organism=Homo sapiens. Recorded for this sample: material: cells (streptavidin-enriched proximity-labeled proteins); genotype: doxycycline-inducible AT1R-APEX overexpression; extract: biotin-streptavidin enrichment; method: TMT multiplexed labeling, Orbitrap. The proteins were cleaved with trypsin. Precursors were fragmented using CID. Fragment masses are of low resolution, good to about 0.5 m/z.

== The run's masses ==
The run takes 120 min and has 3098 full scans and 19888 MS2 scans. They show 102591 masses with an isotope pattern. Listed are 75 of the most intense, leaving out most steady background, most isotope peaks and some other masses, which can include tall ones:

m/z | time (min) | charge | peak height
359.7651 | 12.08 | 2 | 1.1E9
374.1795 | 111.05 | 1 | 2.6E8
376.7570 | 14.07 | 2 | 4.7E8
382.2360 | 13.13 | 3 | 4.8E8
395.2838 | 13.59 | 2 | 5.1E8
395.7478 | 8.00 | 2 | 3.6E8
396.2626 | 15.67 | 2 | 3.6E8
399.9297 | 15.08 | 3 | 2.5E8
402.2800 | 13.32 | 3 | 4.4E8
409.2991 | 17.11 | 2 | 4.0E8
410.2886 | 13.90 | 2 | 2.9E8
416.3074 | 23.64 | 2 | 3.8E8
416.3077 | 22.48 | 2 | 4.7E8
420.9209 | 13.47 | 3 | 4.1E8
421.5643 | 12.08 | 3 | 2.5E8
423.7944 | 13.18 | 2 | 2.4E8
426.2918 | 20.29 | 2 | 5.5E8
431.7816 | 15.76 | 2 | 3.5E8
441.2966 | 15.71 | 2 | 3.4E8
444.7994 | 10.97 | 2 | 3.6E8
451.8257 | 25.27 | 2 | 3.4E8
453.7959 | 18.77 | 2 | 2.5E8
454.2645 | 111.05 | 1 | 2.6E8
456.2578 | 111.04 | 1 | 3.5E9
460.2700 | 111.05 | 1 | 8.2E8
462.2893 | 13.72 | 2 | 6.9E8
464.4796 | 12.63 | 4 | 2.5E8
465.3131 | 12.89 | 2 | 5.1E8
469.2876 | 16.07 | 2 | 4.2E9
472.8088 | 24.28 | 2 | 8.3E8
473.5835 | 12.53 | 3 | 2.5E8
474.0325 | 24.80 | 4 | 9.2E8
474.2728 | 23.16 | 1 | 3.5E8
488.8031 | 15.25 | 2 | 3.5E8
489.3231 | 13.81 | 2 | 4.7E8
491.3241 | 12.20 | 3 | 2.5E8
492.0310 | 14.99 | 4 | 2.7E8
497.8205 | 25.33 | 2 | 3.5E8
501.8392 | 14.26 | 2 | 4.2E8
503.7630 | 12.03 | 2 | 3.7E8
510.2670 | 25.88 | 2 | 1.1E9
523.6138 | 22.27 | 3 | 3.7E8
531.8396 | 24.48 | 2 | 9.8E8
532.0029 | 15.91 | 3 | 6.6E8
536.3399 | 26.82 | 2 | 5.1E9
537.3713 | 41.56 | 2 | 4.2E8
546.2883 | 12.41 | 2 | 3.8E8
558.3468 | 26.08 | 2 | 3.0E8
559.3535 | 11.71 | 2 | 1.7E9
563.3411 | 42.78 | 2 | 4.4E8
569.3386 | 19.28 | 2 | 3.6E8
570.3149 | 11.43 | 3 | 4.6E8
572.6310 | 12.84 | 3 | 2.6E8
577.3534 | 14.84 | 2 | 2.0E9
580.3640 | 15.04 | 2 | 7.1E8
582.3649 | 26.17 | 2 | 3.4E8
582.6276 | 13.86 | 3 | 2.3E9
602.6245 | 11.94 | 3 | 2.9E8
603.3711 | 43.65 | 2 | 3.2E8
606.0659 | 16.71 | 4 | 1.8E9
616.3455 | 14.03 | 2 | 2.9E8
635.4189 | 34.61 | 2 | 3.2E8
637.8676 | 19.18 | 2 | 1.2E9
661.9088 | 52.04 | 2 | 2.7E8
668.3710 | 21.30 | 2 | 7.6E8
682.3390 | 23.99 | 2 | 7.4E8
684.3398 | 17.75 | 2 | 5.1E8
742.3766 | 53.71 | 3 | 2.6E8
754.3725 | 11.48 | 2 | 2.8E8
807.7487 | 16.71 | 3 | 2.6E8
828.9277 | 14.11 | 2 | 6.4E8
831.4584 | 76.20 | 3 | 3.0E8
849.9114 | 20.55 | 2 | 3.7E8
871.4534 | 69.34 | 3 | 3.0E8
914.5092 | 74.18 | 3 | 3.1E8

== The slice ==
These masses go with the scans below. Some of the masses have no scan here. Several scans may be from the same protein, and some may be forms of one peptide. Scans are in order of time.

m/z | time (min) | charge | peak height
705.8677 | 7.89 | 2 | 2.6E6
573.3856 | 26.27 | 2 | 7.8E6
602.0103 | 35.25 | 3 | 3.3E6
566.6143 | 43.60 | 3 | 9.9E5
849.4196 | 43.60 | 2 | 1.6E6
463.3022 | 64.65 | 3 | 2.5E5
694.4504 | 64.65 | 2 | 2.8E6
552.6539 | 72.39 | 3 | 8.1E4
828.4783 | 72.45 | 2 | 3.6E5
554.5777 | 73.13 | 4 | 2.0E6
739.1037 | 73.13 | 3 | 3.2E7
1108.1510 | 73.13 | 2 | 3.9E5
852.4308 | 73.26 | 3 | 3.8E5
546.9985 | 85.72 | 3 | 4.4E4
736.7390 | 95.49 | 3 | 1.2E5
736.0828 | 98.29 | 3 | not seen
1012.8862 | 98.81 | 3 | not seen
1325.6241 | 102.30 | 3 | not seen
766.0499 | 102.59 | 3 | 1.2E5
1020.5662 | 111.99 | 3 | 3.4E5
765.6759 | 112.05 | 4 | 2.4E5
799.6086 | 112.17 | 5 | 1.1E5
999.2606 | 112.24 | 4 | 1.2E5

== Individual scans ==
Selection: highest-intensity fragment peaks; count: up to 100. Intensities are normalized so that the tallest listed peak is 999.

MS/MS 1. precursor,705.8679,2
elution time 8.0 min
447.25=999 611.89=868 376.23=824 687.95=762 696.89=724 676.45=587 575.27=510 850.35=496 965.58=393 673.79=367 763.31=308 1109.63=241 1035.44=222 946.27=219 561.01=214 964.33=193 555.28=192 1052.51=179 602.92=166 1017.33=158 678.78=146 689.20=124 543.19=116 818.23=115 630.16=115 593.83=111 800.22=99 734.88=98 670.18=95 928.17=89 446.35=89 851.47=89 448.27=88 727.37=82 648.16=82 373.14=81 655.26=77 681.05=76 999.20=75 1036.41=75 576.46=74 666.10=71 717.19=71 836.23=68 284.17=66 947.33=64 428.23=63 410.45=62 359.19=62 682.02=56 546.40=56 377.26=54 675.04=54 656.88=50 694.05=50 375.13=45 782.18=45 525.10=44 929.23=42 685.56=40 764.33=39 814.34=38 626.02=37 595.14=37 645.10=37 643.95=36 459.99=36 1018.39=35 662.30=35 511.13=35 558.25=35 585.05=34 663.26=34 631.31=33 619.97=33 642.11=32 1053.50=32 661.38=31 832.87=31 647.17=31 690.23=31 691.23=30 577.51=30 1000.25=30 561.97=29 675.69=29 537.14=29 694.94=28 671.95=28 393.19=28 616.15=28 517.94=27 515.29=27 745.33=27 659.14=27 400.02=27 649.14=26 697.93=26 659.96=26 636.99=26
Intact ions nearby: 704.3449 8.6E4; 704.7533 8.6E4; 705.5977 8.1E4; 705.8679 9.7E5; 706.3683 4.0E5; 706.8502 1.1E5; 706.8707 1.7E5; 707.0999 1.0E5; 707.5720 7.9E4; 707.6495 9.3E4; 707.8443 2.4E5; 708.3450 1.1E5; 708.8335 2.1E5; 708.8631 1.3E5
Peptide call: TSLGSDSSTQAK[+229.1629], 0.99
Fragment annotation: 376.23 = y(1); 447.25 = y(2); 575.27 = y(3); 676.45 = y(4); 763.31 = y(5); 850.35 = y(6); 965.58 = y(7); 1052.51 = y(8); 1109.63 = y(9); 555.28 = y(9)++; 611.89 = y(10)++; 446.35 = b(5); 561.01 = b(6); 648.16 = b(7); 836.23 = b(9); 964.33 = b(10); 1035.44 = b(11); 558.25 = y(3)-NH3; 602.92 = y(10)-H2O++; 284.17 = b(3)-H2O; 428.23 = b(5)-H2O; 543.19 = b(6)-H2O; 630.16 = b(7)-H2O; 717.19 = b(8)-H2O; 818.23 = b(9)-H2O; 946.27 = b(10)-H2O; 1017.33 = b(11)-H2O; 696.89 = parent-H2O++; 377.26 = y(1) isotope; 448.27 = y(2) isotope; 561.97 = b(6) isotope; 576.46 = y(3) isotope; 631.31 = b(7)-H2O isotope; 649.14 = b(7) isotope; 764.33 = y(5) isotope; 851.47 = y(6) isotope; 1036.41 = b(11) isotope; 1053.50 = y(8) isotope

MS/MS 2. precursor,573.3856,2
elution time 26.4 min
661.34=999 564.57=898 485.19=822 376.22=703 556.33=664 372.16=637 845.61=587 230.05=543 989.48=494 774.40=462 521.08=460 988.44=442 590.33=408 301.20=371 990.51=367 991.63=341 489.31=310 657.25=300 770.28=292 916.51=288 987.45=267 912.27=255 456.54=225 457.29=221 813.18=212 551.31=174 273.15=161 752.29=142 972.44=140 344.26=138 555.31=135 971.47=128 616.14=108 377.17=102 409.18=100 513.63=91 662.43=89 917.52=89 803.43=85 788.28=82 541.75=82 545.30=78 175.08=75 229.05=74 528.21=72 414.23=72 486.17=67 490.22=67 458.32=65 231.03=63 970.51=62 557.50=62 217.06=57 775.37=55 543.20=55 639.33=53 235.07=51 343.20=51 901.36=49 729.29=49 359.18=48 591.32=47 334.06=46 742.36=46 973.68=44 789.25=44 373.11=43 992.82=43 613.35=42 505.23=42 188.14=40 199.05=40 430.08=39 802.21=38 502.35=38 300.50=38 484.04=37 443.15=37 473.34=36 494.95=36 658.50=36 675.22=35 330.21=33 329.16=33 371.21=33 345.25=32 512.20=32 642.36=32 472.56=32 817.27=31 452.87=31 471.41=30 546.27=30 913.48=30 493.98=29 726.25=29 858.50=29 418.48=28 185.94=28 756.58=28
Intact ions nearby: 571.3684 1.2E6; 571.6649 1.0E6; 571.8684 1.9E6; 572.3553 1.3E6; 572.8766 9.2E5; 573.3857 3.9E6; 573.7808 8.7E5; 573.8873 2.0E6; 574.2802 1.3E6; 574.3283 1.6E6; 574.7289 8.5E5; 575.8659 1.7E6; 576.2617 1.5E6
Peptide call: [+229.1629]-AAIATIK[+229.1629], 0.99
Fragment annotation: 376.22 = y(1); 489.31 = y(2); 590.33 = y(3); 661.34 = y(4); 774.40 = y(5); 845.61 = y(6); 301.20 = b(1); 372.16 = b(2); 485.19 = b(3); 556.33 = b(4); 657.25 = b(5); 770.28 = b(6); 359.18 = y(1)-NH3; 639.33 = b(5)-H2O; 752.29 = b(6)-H2O; 273.15 = a(1); 344.26 = a(2); 457.29 = a(3); 564.57 = parent-H2O++; 373.11 = b(2) isotope; 377.17 = y(1) isotope; 486.17 = b(3) isotope; 490.22 = y(2) isotope; 557.50 = b(4) isotope; 591.32 = y(3) isotope; 662.43 = y(4) isotope; 775.37 = y(5) isotope

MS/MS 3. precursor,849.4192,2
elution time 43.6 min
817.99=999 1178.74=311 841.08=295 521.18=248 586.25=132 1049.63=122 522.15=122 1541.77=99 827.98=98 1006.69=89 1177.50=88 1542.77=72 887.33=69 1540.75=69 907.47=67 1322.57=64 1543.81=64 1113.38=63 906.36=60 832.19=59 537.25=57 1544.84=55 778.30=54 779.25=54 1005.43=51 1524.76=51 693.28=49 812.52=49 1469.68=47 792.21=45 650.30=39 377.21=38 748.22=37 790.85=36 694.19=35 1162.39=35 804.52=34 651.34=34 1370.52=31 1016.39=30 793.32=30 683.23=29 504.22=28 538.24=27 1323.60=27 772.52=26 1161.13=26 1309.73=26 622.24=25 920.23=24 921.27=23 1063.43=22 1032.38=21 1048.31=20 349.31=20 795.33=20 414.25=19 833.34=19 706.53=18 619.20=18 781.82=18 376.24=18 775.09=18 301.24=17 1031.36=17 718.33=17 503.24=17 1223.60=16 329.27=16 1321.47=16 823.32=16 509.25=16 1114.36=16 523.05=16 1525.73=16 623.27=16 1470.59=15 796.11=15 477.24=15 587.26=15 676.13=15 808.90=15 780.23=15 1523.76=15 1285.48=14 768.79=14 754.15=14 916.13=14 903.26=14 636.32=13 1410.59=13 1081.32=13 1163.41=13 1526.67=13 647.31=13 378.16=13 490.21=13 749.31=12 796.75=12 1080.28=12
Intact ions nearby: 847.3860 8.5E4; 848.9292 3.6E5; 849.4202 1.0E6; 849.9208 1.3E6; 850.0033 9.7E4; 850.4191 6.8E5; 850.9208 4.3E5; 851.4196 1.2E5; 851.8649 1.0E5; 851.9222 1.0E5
Peptide call: [+229.1629]-FC[+57.0215]IQQVGDMTNR, 0.99
Fragment annotation: 521.18 = y(4); 693.28 = y(6); 792.21 = y(7); 377.21 = b(1); 537.25 = b(2); 650.30 = b(3); 778.30 = b(4); 906.36 = b(5); 1005.43 = b(6); 1177.50 = b(8); 504.22 = y(4)-NH3; 622.24 = a(3); 841.08 = parent-NH3++; 378.16 = b(1) isotope; 538.24 = b(2) isotope; 793.32 = y(7) isotope

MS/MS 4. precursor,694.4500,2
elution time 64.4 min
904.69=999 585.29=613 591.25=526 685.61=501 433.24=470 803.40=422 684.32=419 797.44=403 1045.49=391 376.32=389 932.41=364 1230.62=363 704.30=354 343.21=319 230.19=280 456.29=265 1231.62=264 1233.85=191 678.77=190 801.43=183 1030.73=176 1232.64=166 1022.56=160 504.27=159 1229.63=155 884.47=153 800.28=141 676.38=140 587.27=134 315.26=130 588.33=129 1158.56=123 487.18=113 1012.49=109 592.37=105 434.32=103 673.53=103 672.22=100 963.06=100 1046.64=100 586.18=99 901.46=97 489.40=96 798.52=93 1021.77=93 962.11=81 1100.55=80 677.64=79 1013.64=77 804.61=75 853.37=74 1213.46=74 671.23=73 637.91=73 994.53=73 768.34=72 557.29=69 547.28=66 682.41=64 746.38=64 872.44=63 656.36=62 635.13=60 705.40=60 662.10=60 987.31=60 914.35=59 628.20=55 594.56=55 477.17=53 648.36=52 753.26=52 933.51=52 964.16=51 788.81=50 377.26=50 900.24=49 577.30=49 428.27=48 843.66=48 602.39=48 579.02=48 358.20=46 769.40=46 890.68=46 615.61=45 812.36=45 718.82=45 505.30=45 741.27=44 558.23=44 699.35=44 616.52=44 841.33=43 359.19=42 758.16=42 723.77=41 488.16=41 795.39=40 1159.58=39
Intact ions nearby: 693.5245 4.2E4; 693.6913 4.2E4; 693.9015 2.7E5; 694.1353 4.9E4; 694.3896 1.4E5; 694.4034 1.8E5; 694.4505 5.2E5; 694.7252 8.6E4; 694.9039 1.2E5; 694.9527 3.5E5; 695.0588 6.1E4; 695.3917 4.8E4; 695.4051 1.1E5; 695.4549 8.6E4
Peptide call: [+229.1629]-LITQDLVK[+229.1629], 0.90
Fragment annotation: 376.32 = y(1); 932.41 = y(6); 1045.49 = y(7); 343.21 = b(1); 456.29 = b(2); 557.29 = b(3); 800.28 = b(5); 1012.49 = b(7); 358.20 = y(1)-H2O; 994.53 = b(7)-H2O; 315.26 = a(1); 428.27 = a(2); 685.61 = parent-H2O++; 377.26 = y(1) isotope; 933.51 = y(6) isotope; 1013.64 = b(7) isotope; 1046.64 = y(7) isotope

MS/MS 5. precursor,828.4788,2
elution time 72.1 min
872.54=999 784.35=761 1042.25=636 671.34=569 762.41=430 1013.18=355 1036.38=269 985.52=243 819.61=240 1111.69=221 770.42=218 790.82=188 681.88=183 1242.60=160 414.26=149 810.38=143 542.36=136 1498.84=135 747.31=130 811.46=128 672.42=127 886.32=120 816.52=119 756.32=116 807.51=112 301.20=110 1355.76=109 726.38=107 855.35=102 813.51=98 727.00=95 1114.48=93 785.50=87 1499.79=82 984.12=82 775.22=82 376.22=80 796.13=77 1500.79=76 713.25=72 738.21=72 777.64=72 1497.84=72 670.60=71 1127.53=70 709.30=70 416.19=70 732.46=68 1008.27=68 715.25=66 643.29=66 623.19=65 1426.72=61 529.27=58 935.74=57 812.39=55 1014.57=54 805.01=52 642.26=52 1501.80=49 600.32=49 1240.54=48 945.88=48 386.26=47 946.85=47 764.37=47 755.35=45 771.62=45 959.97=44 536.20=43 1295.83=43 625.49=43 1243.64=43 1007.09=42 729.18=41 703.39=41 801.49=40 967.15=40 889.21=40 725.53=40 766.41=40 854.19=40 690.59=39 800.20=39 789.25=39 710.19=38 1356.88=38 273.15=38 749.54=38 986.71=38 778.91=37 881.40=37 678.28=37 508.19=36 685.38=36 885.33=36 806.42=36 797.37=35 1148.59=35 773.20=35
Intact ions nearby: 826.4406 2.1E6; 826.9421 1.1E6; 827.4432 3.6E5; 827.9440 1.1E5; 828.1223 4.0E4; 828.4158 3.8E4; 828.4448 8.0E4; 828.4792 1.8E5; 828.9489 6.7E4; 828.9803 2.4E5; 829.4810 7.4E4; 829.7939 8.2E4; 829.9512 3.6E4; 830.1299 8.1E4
Peptide call: [+229.1629]-AIQEIPPGIFWR, 0.99
Fragment annotation: 508.19 = y(3); 872.54 = y(7); 985.52 = y(8); 1114.48 = y(9); 1242.60 = y(10); 1355.76 = y(11); 301.20 = b(1); 414.26 = b(2); 542.36 = b(3); 671.34 = b(4); 784.35 = b(5); 1148.59 = b(9); 1295.83 = b(10); 855.35 = y(7)-NH3; 766.41 = b(5)-H2O; 273.15 = a(1); 386.26 = a(2); 643.29 = a(4); 819.61 = parent-H2O++; 672.42 = b(4) isotope; 785.50 = b(5) isotope; 986.71 = y(8) isotope; 1243.64 = y(10) isotope; 1356.88 = y(11) isotope

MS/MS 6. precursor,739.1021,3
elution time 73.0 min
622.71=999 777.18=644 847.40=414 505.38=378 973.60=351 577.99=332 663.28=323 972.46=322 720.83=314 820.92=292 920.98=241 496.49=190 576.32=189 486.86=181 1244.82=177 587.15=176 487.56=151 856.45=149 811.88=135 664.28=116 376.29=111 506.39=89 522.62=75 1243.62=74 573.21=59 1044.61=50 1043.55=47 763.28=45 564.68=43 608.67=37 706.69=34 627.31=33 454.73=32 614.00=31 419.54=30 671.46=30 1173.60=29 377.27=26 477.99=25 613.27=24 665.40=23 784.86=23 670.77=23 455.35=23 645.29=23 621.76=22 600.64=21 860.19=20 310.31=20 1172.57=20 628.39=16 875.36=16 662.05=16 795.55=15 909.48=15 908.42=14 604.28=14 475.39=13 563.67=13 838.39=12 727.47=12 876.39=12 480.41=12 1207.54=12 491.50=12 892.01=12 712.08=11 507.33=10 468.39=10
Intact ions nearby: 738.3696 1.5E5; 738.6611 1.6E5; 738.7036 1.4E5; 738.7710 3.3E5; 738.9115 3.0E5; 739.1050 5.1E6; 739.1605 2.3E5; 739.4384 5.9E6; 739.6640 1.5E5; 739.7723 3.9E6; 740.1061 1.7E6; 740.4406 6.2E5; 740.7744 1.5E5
Peptide call: [+229.1629]-IHFPLATYAPVISAEK[+229.1629], 0.99
Fragment annotation: 376.29 = y(1); 505.38 = y(2); 576.32 = y(3); 663.28 = y(4); 972.46 = y(7); 486.86 = y(7)++; 1043.55 = y(8); 522.62 = y(8)++; 627.31 = b(3); 454.73 = b(6)++; 1172.57 = b(8); 587.15 = b(8)++; 1243.62 = b(9); 622.71 = b(9)++; 670.77 = b(10)++; 720.83 = b(11)++; 777.18 = b(12)++; 820.92 = b(13)++; 856.45 = b(14)++; 920.98 = b(15)++; 496.49 = b(7)-H2O++; 577.99 = b(8)-H2O++; 613.27 = b(9)-H2O++; 811.88 = b(13)-H2O++ or b(13)-NH3++; 377.27 = y(1) isotope; 506.39 = y(2) isotope; 628.39 = b(3) isotope; 664.28 = y(4) isotope

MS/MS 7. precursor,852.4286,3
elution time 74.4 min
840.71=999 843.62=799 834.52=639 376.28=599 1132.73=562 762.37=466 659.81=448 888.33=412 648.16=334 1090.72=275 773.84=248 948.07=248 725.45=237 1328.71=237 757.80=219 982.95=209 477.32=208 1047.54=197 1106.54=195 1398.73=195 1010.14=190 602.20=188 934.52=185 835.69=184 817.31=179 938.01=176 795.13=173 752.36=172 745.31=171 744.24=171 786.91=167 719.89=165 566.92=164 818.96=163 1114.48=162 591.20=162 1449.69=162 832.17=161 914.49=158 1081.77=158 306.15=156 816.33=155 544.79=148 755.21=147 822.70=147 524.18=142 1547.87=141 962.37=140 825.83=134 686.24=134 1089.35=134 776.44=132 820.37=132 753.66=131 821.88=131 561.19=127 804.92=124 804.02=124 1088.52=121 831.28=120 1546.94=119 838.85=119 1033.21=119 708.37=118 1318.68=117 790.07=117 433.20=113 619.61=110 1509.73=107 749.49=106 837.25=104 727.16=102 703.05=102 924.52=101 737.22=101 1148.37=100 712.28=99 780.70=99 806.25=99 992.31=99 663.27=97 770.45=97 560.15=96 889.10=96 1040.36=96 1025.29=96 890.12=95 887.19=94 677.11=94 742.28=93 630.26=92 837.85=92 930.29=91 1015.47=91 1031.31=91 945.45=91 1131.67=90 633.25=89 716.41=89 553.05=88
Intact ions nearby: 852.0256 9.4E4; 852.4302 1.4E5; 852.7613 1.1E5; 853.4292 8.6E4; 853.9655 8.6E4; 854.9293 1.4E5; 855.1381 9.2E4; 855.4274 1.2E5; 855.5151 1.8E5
Peptide call: [+229.1629]-LGN[+0.9840]GQFGEVWMGTWNGNTK[+229.1629], 0.85
Fragment annotation: 376.28 = y(1); 477.32 = y(2); 591.20 = y(3); 648.16 = y(4); 762.37 = y(5); 1106.54 = y(8); 712.28 = y(10)++; 1132.73 = b(9); 566.92 = b(9)++; 1318.68 = b(10); 659.81 = b(10)++; 1449.69 = b(11); 725.45 = b(11)++; 982.95 = b(16)++; 1090.72 = b(18)++; 1088.52 = y(8)-H2O; 1015.47 = b(8)-H2O; 888.33 = b(14)-H2O++

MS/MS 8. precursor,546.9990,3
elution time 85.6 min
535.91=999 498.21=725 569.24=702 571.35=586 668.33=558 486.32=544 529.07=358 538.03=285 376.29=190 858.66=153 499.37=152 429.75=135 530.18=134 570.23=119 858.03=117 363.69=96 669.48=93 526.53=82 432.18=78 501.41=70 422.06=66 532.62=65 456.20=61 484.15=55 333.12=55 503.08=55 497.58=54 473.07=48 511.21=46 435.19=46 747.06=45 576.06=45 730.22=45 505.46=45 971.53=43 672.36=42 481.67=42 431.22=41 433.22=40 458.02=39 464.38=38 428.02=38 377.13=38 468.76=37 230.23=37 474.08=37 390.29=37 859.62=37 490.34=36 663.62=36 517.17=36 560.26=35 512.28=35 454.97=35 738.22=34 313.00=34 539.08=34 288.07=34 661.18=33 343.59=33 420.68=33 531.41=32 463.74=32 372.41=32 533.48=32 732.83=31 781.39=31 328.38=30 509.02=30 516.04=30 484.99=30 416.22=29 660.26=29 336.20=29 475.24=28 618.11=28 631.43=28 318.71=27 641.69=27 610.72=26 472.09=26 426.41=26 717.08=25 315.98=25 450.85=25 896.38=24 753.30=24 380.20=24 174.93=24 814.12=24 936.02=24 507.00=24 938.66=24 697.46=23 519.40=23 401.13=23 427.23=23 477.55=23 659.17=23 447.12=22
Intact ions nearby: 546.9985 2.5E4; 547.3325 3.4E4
Peptide call: [+229.1629]-MPITADLVAPILR, 0.99
Fragment annotation: 174.93 = y(1); 288.07 = y(2); 401.13 = y(3); 498.21 = y(4); 569.24 = y(5); 668.33 = y(6); 781.39 = y(7); 896.38 = y(8); 672.36 = b(4); 429.75 = b(6)++; 971.53 = b(7); 486.32 = b(7)++; 535.91 = b(8)++; 526.53 = y(10)-NH3++ or b(8)-H2O++; 571.35 = b(9)++ or b(3); 499.37 = y(4) isotope; 570.23 = y(5) isotope; 669.48 = y(6) isotope

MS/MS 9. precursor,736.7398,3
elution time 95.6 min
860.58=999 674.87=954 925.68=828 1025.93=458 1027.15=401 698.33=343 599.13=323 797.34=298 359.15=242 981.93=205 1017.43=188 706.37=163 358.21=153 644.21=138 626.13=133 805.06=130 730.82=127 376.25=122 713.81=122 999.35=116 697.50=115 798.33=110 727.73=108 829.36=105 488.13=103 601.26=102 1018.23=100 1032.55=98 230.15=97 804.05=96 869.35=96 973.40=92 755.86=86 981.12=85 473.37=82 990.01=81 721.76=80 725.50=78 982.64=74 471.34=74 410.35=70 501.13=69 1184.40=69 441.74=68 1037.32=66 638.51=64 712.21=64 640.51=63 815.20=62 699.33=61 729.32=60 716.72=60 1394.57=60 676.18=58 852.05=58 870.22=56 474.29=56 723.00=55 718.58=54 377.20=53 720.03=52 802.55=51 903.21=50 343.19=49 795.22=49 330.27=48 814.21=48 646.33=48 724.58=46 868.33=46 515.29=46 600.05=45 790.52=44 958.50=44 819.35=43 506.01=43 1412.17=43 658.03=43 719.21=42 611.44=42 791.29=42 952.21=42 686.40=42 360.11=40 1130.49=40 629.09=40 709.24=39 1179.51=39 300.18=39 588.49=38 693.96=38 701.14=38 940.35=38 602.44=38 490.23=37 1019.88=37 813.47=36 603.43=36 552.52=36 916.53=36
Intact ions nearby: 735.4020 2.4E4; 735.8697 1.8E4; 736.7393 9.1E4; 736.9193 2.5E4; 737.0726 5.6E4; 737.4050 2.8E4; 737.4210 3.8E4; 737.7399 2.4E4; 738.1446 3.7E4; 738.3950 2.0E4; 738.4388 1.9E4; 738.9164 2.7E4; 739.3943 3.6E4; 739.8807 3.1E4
Peptide call: none found

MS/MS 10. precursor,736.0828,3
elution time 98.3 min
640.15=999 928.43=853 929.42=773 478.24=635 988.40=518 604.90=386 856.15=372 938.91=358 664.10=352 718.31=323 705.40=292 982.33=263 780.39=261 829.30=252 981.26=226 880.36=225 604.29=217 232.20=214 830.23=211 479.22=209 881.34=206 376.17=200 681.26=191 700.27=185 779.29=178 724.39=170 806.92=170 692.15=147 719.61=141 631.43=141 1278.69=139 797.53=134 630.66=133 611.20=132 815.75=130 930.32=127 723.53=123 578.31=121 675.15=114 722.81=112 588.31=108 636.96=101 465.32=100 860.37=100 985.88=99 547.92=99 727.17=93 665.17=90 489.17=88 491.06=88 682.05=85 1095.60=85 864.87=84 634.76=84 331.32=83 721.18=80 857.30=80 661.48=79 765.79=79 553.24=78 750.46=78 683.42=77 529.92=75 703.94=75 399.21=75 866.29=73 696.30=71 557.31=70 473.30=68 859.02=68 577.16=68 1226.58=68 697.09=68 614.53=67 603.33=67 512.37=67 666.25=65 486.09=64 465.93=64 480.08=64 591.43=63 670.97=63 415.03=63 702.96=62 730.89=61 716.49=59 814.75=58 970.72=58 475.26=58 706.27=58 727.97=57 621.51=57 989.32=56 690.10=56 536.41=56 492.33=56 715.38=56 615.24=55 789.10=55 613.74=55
Peptide call: [+229.1629]-PLLFEVPSITTDSVFVGR, 0.99
Fragment annotation: 232.20 = y(2); 331.32 = y(3); 478.24 = y(4); 577.16 = y(5); 779.29 = y(7); 880.36 = y(8); 981.26 = y(9); 491.06 = y(9)++; 547.92 = y(10)++; 591.43 = y(11)++; 1278.69 = y(12); 640.15 = y(12)++; 553.24 = b(3); 700.27 = b(4); 829.30 = b(5); 928.43 = b(6); 815.75 = b(13)++; 864.87 = b(14)++; 938.91 = b(15)++; 988.40 = b(16)++; 604.29 = b(9)-H2O++; 705.40 = b(11)-H2O++; 856.15 = b(14)-H2O++; 664.10 = y(6) or b(10)++; 479.22 = y(4) isotope

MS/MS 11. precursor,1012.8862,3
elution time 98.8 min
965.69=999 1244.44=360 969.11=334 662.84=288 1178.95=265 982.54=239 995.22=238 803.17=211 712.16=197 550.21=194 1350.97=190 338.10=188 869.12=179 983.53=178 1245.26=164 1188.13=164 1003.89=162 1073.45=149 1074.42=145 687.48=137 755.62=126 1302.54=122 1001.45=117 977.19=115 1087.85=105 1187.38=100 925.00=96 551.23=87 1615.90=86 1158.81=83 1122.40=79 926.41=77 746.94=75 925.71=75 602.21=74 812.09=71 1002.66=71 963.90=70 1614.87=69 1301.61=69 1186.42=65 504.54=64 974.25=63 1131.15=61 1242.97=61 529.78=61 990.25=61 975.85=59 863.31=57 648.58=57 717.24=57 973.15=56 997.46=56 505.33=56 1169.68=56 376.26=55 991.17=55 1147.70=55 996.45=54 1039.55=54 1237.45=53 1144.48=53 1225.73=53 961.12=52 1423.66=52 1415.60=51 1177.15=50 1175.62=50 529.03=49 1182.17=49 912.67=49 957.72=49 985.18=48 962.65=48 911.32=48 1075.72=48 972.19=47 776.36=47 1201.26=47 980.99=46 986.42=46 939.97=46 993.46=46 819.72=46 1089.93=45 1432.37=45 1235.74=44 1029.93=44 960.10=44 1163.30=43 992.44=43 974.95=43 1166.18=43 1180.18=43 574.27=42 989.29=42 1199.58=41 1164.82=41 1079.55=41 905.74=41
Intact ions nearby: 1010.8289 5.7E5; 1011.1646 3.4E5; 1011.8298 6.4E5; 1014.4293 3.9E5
Peptide call: [+229.1629]-SIGSLPC[+57.0215]LEHVSLLNNPLSIIPDYR, 0.99
Fragment annotation: 338.10 = y(2); 550.21 = y(4); 776.36 = y(6); 863.31 = y(7); 1073.45 = y(9); 1301.61 = y(11); 1614.87 = y(14); 1175.62 = y(20)++; 574.27 = b(4); 687.48 = b(5); 662.84 = b(10)++; 712.16 = b(11)++; 812.09 = b(13)++; 982.54 = b(16)++; 1087.85 = b(18)++; 1131.15 = b(19)++; 1188.13 = b(20)++; 1244.44 = b(21)++; 1039.55 = b(8)-H2O; 803.17 = b(13)-H2O++; 755.62 = b(12)++ or y(13)-H2O++; 1178.95 = b(20)-H2O++ or b(20)-NH3++; 551.23 = y(4) isotope; 1615.90 = y(14) isotope

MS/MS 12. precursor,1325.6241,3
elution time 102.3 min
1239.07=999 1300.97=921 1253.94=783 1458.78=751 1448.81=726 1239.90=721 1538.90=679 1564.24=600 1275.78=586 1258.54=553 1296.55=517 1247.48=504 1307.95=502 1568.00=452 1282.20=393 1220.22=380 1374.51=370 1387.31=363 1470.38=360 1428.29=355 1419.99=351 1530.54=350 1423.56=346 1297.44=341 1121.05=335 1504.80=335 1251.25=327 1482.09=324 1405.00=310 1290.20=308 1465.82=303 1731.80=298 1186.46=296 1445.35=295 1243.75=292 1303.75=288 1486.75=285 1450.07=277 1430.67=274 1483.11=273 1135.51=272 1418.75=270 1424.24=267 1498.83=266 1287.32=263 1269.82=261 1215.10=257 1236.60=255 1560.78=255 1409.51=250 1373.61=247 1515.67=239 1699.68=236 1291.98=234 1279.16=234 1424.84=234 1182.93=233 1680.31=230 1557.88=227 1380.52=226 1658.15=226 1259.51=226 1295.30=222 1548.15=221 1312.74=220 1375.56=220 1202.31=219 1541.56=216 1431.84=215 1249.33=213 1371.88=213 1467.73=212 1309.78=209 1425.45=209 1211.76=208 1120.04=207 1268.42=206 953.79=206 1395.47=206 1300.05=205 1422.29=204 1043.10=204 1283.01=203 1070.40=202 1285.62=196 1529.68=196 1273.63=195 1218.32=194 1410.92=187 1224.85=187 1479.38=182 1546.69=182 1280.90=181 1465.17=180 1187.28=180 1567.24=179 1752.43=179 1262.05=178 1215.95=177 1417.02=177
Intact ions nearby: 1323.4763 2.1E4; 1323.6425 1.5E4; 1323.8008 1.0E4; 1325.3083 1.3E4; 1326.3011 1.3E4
Peptide call: unassigned

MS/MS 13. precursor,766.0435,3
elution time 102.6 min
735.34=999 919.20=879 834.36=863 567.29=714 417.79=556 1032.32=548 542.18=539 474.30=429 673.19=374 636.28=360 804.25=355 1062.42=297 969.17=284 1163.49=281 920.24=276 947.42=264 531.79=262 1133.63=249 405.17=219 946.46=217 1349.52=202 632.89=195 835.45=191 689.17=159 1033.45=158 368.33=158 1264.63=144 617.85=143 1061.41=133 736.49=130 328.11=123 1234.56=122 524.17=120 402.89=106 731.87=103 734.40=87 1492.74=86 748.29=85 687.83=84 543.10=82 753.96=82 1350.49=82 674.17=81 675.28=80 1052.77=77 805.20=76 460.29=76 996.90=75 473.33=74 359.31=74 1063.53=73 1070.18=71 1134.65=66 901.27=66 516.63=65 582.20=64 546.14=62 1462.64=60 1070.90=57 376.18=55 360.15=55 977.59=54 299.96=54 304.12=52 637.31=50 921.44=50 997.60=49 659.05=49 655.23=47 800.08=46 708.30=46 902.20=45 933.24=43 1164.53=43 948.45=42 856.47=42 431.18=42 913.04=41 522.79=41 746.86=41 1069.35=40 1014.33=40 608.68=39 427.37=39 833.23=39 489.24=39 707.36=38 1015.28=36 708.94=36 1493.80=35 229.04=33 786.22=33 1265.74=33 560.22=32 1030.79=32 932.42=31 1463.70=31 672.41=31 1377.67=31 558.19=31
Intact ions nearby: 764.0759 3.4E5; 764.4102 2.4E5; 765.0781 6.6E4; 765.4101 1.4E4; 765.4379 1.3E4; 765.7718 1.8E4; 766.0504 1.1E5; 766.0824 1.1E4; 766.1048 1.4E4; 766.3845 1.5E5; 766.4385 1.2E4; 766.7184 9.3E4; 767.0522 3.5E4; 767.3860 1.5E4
Peptide call: [+229.1629]-TGTFVVIDAMLDMMHTER, 0.90
Fragment annotation: 304.12 = y(2); 405.17 = y(3); 542.18 = y(4); 673.19 = y(5); 804.25 = y(6); 402.89 = y(6)++; 919.20 = y(7); 1032.32 = y(8); 516.63 = y(8)++; 1163.49 = y(9); 582.20 = y(9)++; 1234.56 = y(10); 617.85 = y(10)++; 1349.52 = y(11); 1462.64 = y(12); 731.87 = y(12)++; 489.24 = b(3); 636.28 = b(4); 735.34 = b(5); 368.33 = b(5)++; 834.36 = b(6); 417.79 = b(6)++; 947.42 = b(7); 474.30 = b(7)++; 1062.42 = b(8); 531.79 = b(8)++; 1133.63 = b(9); 567.29 = b(9)++; 1264.63 = b(10); 632.89 = b(10)++; 1377.67 = b(11); 689.17 = b(11)++; 1492.74 = b(12); 746.86 = b(12)++; 996.90 = b(16)++; 1061.41 = b(17)++; 524.17 = y(4)-H2O; 655.23 = y(5)-H2O; 786.22 = y(6)-H2O; 901.27 = y(7)-H2O; 1014.33 = y(8)-H2O; 558.19 = b(9)-H2O++; 707.36 = a(5); 543.10 = y(4) isotope; 637.31 = b(4) isotope; 674.17 = y(5) isotope; 736.49 = b(5) isotope; 805.20 = y(6) isotope; 835.45 = b(6) isotope; 902.20 = y(7)-H2O isotope; 920.24 = y(7) isotope; 948.45 = b(7) isotope; 1033.45 = y(8) isotope; 1063.53 = b(8) isotope; 1134.65 = b(9) isotope; 1164.53 = y(9) isotope; 1265.74 = b(10) isotope; 1350.49 = y(11) isotope; 1463.70 = y(12) isotope; 1493.80 = b(12) isotope

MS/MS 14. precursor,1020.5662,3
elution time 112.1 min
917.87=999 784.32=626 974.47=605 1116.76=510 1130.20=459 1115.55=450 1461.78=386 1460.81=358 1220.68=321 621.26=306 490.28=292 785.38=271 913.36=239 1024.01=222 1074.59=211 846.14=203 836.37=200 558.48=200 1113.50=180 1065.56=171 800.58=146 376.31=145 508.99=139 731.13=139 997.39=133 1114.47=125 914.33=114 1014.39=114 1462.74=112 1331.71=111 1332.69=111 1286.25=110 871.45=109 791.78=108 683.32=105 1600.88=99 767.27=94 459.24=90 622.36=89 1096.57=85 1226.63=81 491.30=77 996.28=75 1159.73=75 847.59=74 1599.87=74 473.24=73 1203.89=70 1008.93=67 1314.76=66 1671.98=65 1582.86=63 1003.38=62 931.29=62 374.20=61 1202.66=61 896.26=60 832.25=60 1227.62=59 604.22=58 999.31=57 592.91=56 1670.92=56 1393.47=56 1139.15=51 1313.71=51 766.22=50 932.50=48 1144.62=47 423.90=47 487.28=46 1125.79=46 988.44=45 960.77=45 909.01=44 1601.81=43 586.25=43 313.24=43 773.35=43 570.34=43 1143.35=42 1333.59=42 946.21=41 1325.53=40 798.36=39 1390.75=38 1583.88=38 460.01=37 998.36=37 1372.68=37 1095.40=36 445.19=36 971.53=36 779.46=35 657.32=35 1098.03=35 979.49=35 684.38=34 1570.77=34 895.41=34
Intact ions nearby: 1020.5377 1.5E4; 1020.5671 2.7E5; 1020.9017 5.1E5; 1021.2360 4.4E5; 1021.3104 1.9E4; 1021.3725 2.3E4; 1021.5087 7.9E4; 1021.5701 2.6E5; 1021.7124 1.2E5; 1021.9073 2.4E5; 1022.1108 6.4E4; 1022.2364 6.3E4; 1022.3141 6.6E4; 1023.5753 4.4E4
Peptide call: [+229.1629]-LVQLYAVVSEEPIYIVTEYMNK[+229.1629], 0.99
Fragment annotation: 376.31 = y(1); 490.28 = y(2); 621.26 = y(3); 784.32 = y(4); 913.36 = y(5); 1014.39 = y(6); 1113.50 = y(7); 1226.63 = y(8); 1599.87 = y(11); 800.58 = y(11)++; 570.34 = b(3); 683.32 = b(4); 459.24 = b(6)++; 508.99 = b(7)++; 1115.55 = b(8); 558.48 = b(8)++; 1202.66 = b(9); 1331.71 = b(10); 1460.81 = b(11); 731.13 = b(11)++; 779.46 = b(12)++; 1670.92 = b(13); 836.37 = b(13)++; 917.87 = b(14)++; 974.47 = b(15)++; 1024.01 = b(16)++; 1074.59 = b(17)++; 473.24 = y(2)-NH3; 604.22 = y(3)-NH3; 767.27 = y(4)-NH3; 895.41 = y(5)-H2O; 997.39 = y(6)-NH3; 1095.40 = y(7)-H2O; 1096.57 = y(7)-NH3; 1372.68 = y(9)-NH3; 1313.71 = b(10)-H2O; 1314.76 = b(10)-NH3; 491.30 = y(2) isotope; 622.36 = y(3) isotope; 684.38 = b(4) isotope; 785.38 = y(4) isotope; 914.33 = y(5) isotope; 998.36 = y(6)-NH3 isotope; 1114.47 = y(7) isotope; 1227.62 = y(8) isotope; 1332.69 = b(10) isotope; 1461.78 = b(11) isotope; 1671.98 = b(13) isotope

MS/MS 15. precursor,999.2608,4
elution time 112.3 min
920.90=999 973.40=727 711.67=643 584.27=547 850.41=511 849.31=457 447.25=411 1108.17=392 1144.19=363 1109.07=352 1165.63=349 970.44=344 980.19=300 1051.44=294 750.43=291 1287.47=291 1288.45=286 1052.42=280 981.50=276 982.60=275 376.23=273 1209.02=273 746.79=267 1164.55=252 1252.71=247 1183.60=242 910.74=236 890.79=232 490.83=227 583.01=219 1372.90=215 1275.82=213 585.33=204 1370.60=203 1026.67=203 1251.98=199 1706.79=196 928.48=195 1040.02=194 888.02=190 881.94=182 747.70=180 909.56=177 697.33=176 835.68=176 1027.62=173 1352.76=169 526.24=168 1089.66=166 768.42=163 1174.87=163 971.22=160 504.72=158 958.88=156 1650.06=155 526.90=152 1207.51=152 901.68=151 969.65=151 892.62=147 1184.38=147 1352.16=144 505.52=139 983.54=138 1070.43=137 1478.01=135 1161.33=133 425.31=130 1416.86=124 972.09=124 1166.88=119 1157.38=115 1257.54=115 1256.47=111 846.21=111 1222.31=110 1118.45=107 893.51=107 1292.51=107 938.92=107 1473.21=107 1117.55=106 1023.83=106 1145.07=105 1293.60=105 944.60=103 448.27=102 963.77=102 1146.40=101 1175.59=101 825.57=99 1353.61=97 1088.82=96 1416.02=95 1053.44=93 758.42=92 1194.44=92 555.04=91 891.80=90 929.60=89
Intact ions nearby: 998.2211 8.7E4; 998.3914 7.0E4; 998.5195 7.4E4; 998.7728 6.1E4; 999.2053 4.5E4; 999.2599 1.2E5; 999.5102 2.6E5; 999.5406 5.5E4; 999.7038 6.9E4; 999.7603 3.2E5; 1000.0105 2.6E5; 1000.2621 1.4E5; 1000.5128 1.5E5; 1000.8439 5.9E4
Peptide call: [+229.1629]-FQSSAVMALQEASEAYLVGLFEDTNLC[+57.0215]AIHAK[+229.1629] + a sodium ion in place of a proton (+21.982 Da) (site open), 0.90
Fragment annotation: 376.23 = y(1); 447.25 = y(2); 584.27 = y(3); 697.33 = y(4); 768.42 = y(5); 928.48 = y(6); 1256.47 = y(9); 920.90 = y(14)++; 970.44 = y(15)++; 1026.67 = y(16)++; 1108.17 = y(17)++; 849.31 = b(6); 1051.44 = b(8); 1164.55 = b(9); 1292.51 = b(10); 750.43 = y(5)-H2O or b(5); 448.27 = y(2) isotope; 585.33 = y(3) isotope; 929.60 = y(6) isotope; 1293.60 = b(10) isotope

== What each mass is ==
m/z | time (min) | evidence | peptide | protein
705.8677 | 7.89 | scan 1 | TSLGSDSSTQAK[+229.1629] | ADCY9
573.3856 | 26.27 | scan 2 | [+229.1629]-AAIATIK[+229.1629] | TUBA1B (or a close relative)
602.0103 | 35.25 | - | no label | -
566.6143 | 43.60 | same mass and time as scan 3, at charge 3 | [+229.1629]-FC[+57.0215]IQQVGDMTNR | PTPRA
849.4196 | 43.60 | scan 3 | [+229.1629]-FC[+57.0215]IQQVGDMTNR | PTPRA
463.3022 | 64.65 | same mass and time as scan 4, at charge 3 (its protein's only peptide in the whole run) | [+229.1629]-LITQDLVK[+229.1629] | MAGEB3 (rests on one peptide)
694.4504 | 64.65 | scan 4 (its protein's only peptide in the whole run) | [+229.1629]-LITQDLVK[+229.1629] | MAGEB3 (rests on one peptide)
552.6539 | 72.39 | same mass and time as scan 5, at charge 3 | [+229.1629]-AIQEIPPGIFWR | TENM3
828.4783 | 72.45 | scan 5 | [+229.1629]-AIQEIPPGIFWR | TENM3
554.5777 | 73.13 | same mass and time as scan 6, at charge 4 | [+229.1629]-IHFPLATYAPVISAEK[+229.1629] | TUBA1B (or a close relative)
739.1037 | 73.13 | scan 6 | [+229.1629]-IHFPLATYAPVISAEK[+229.1629] | TUBA1B (or a close relative)
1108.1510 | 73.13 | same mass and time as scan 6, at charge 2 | [+229.1629]-IHFPLATYAPVISAEK[+229.1629] | TUBA1B (or a close relative)
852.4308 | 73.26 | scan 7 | [+229.1629]-LGN[+0.9840]GQFGEVWMGTWNGNTK[+229.1629] | FYN
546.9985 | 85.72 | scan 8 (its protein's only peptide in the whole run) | [+229.1629]-MPITADLVAPILR | BIRC6 (rests on one peptide)
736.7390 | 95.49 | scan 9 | no label | -
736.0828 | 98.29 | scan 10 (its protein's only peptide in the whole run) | [+229.1629]-PLLFEVPSITTDSVFVGR | TANC1 (rests on one peptide)
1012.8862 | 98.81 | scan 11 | [+229.1629]-SIGSLPC[+57.0215]LEHVSLLNNPLSIIPDYR | NISCH
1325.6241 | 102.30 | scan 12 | no label | -
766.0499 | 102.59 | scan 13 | [+229.1629]-TGTFVVIDAMLDMMHTER | PTPRA
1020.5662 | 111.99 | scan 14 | [+229.1629]-LVQLYAVVSEEPIYIVTEYMNK[+229.1629] | FYN
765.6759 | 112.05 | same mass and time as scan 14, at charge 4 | [+229.1629]-LVQLYAVVSEEPIYIVTEYMNK[+229.1629] | FYN
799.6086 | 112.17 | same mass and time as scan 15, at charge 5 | [+229.1629]-FQSSAVMALQEASEAYLVGLFEDTNLC[+57.0215]AIHAK[+229.1629] plus a sodium ion in place of a proton (+21.982 Da), site not determined | H3C15
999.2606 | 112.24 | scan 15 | [+229.1629]-FQSSAVMALQEASEAYLVGLFEDTNLC[+57.0215]AIHAK[+229.1629] + a sodium ion in place of a proton (+21.982 Da) (site open) | H3C15

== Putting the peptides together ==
- Scans 2 and 6: 2 peptides of Tubulin alpha-1B chain (TUBA1B, P68363). These scans cover residues 265-280 and 330-336 of its 451 residues. Each could also come from a close relative.
- Scans 3 and 13: 2 peptides of Receptor-type tyrosine-protein phosphatase alpha (PTPRA, P18433). These scans cover residues 383-394 and 449-466 of its 802 residues.
- Scans 7 and 14: 2 peptides of Tyrosine-protein kinase Fyn (FYN, P06241). These scans cover residues 277-295 and 326-347 of its 537 residues.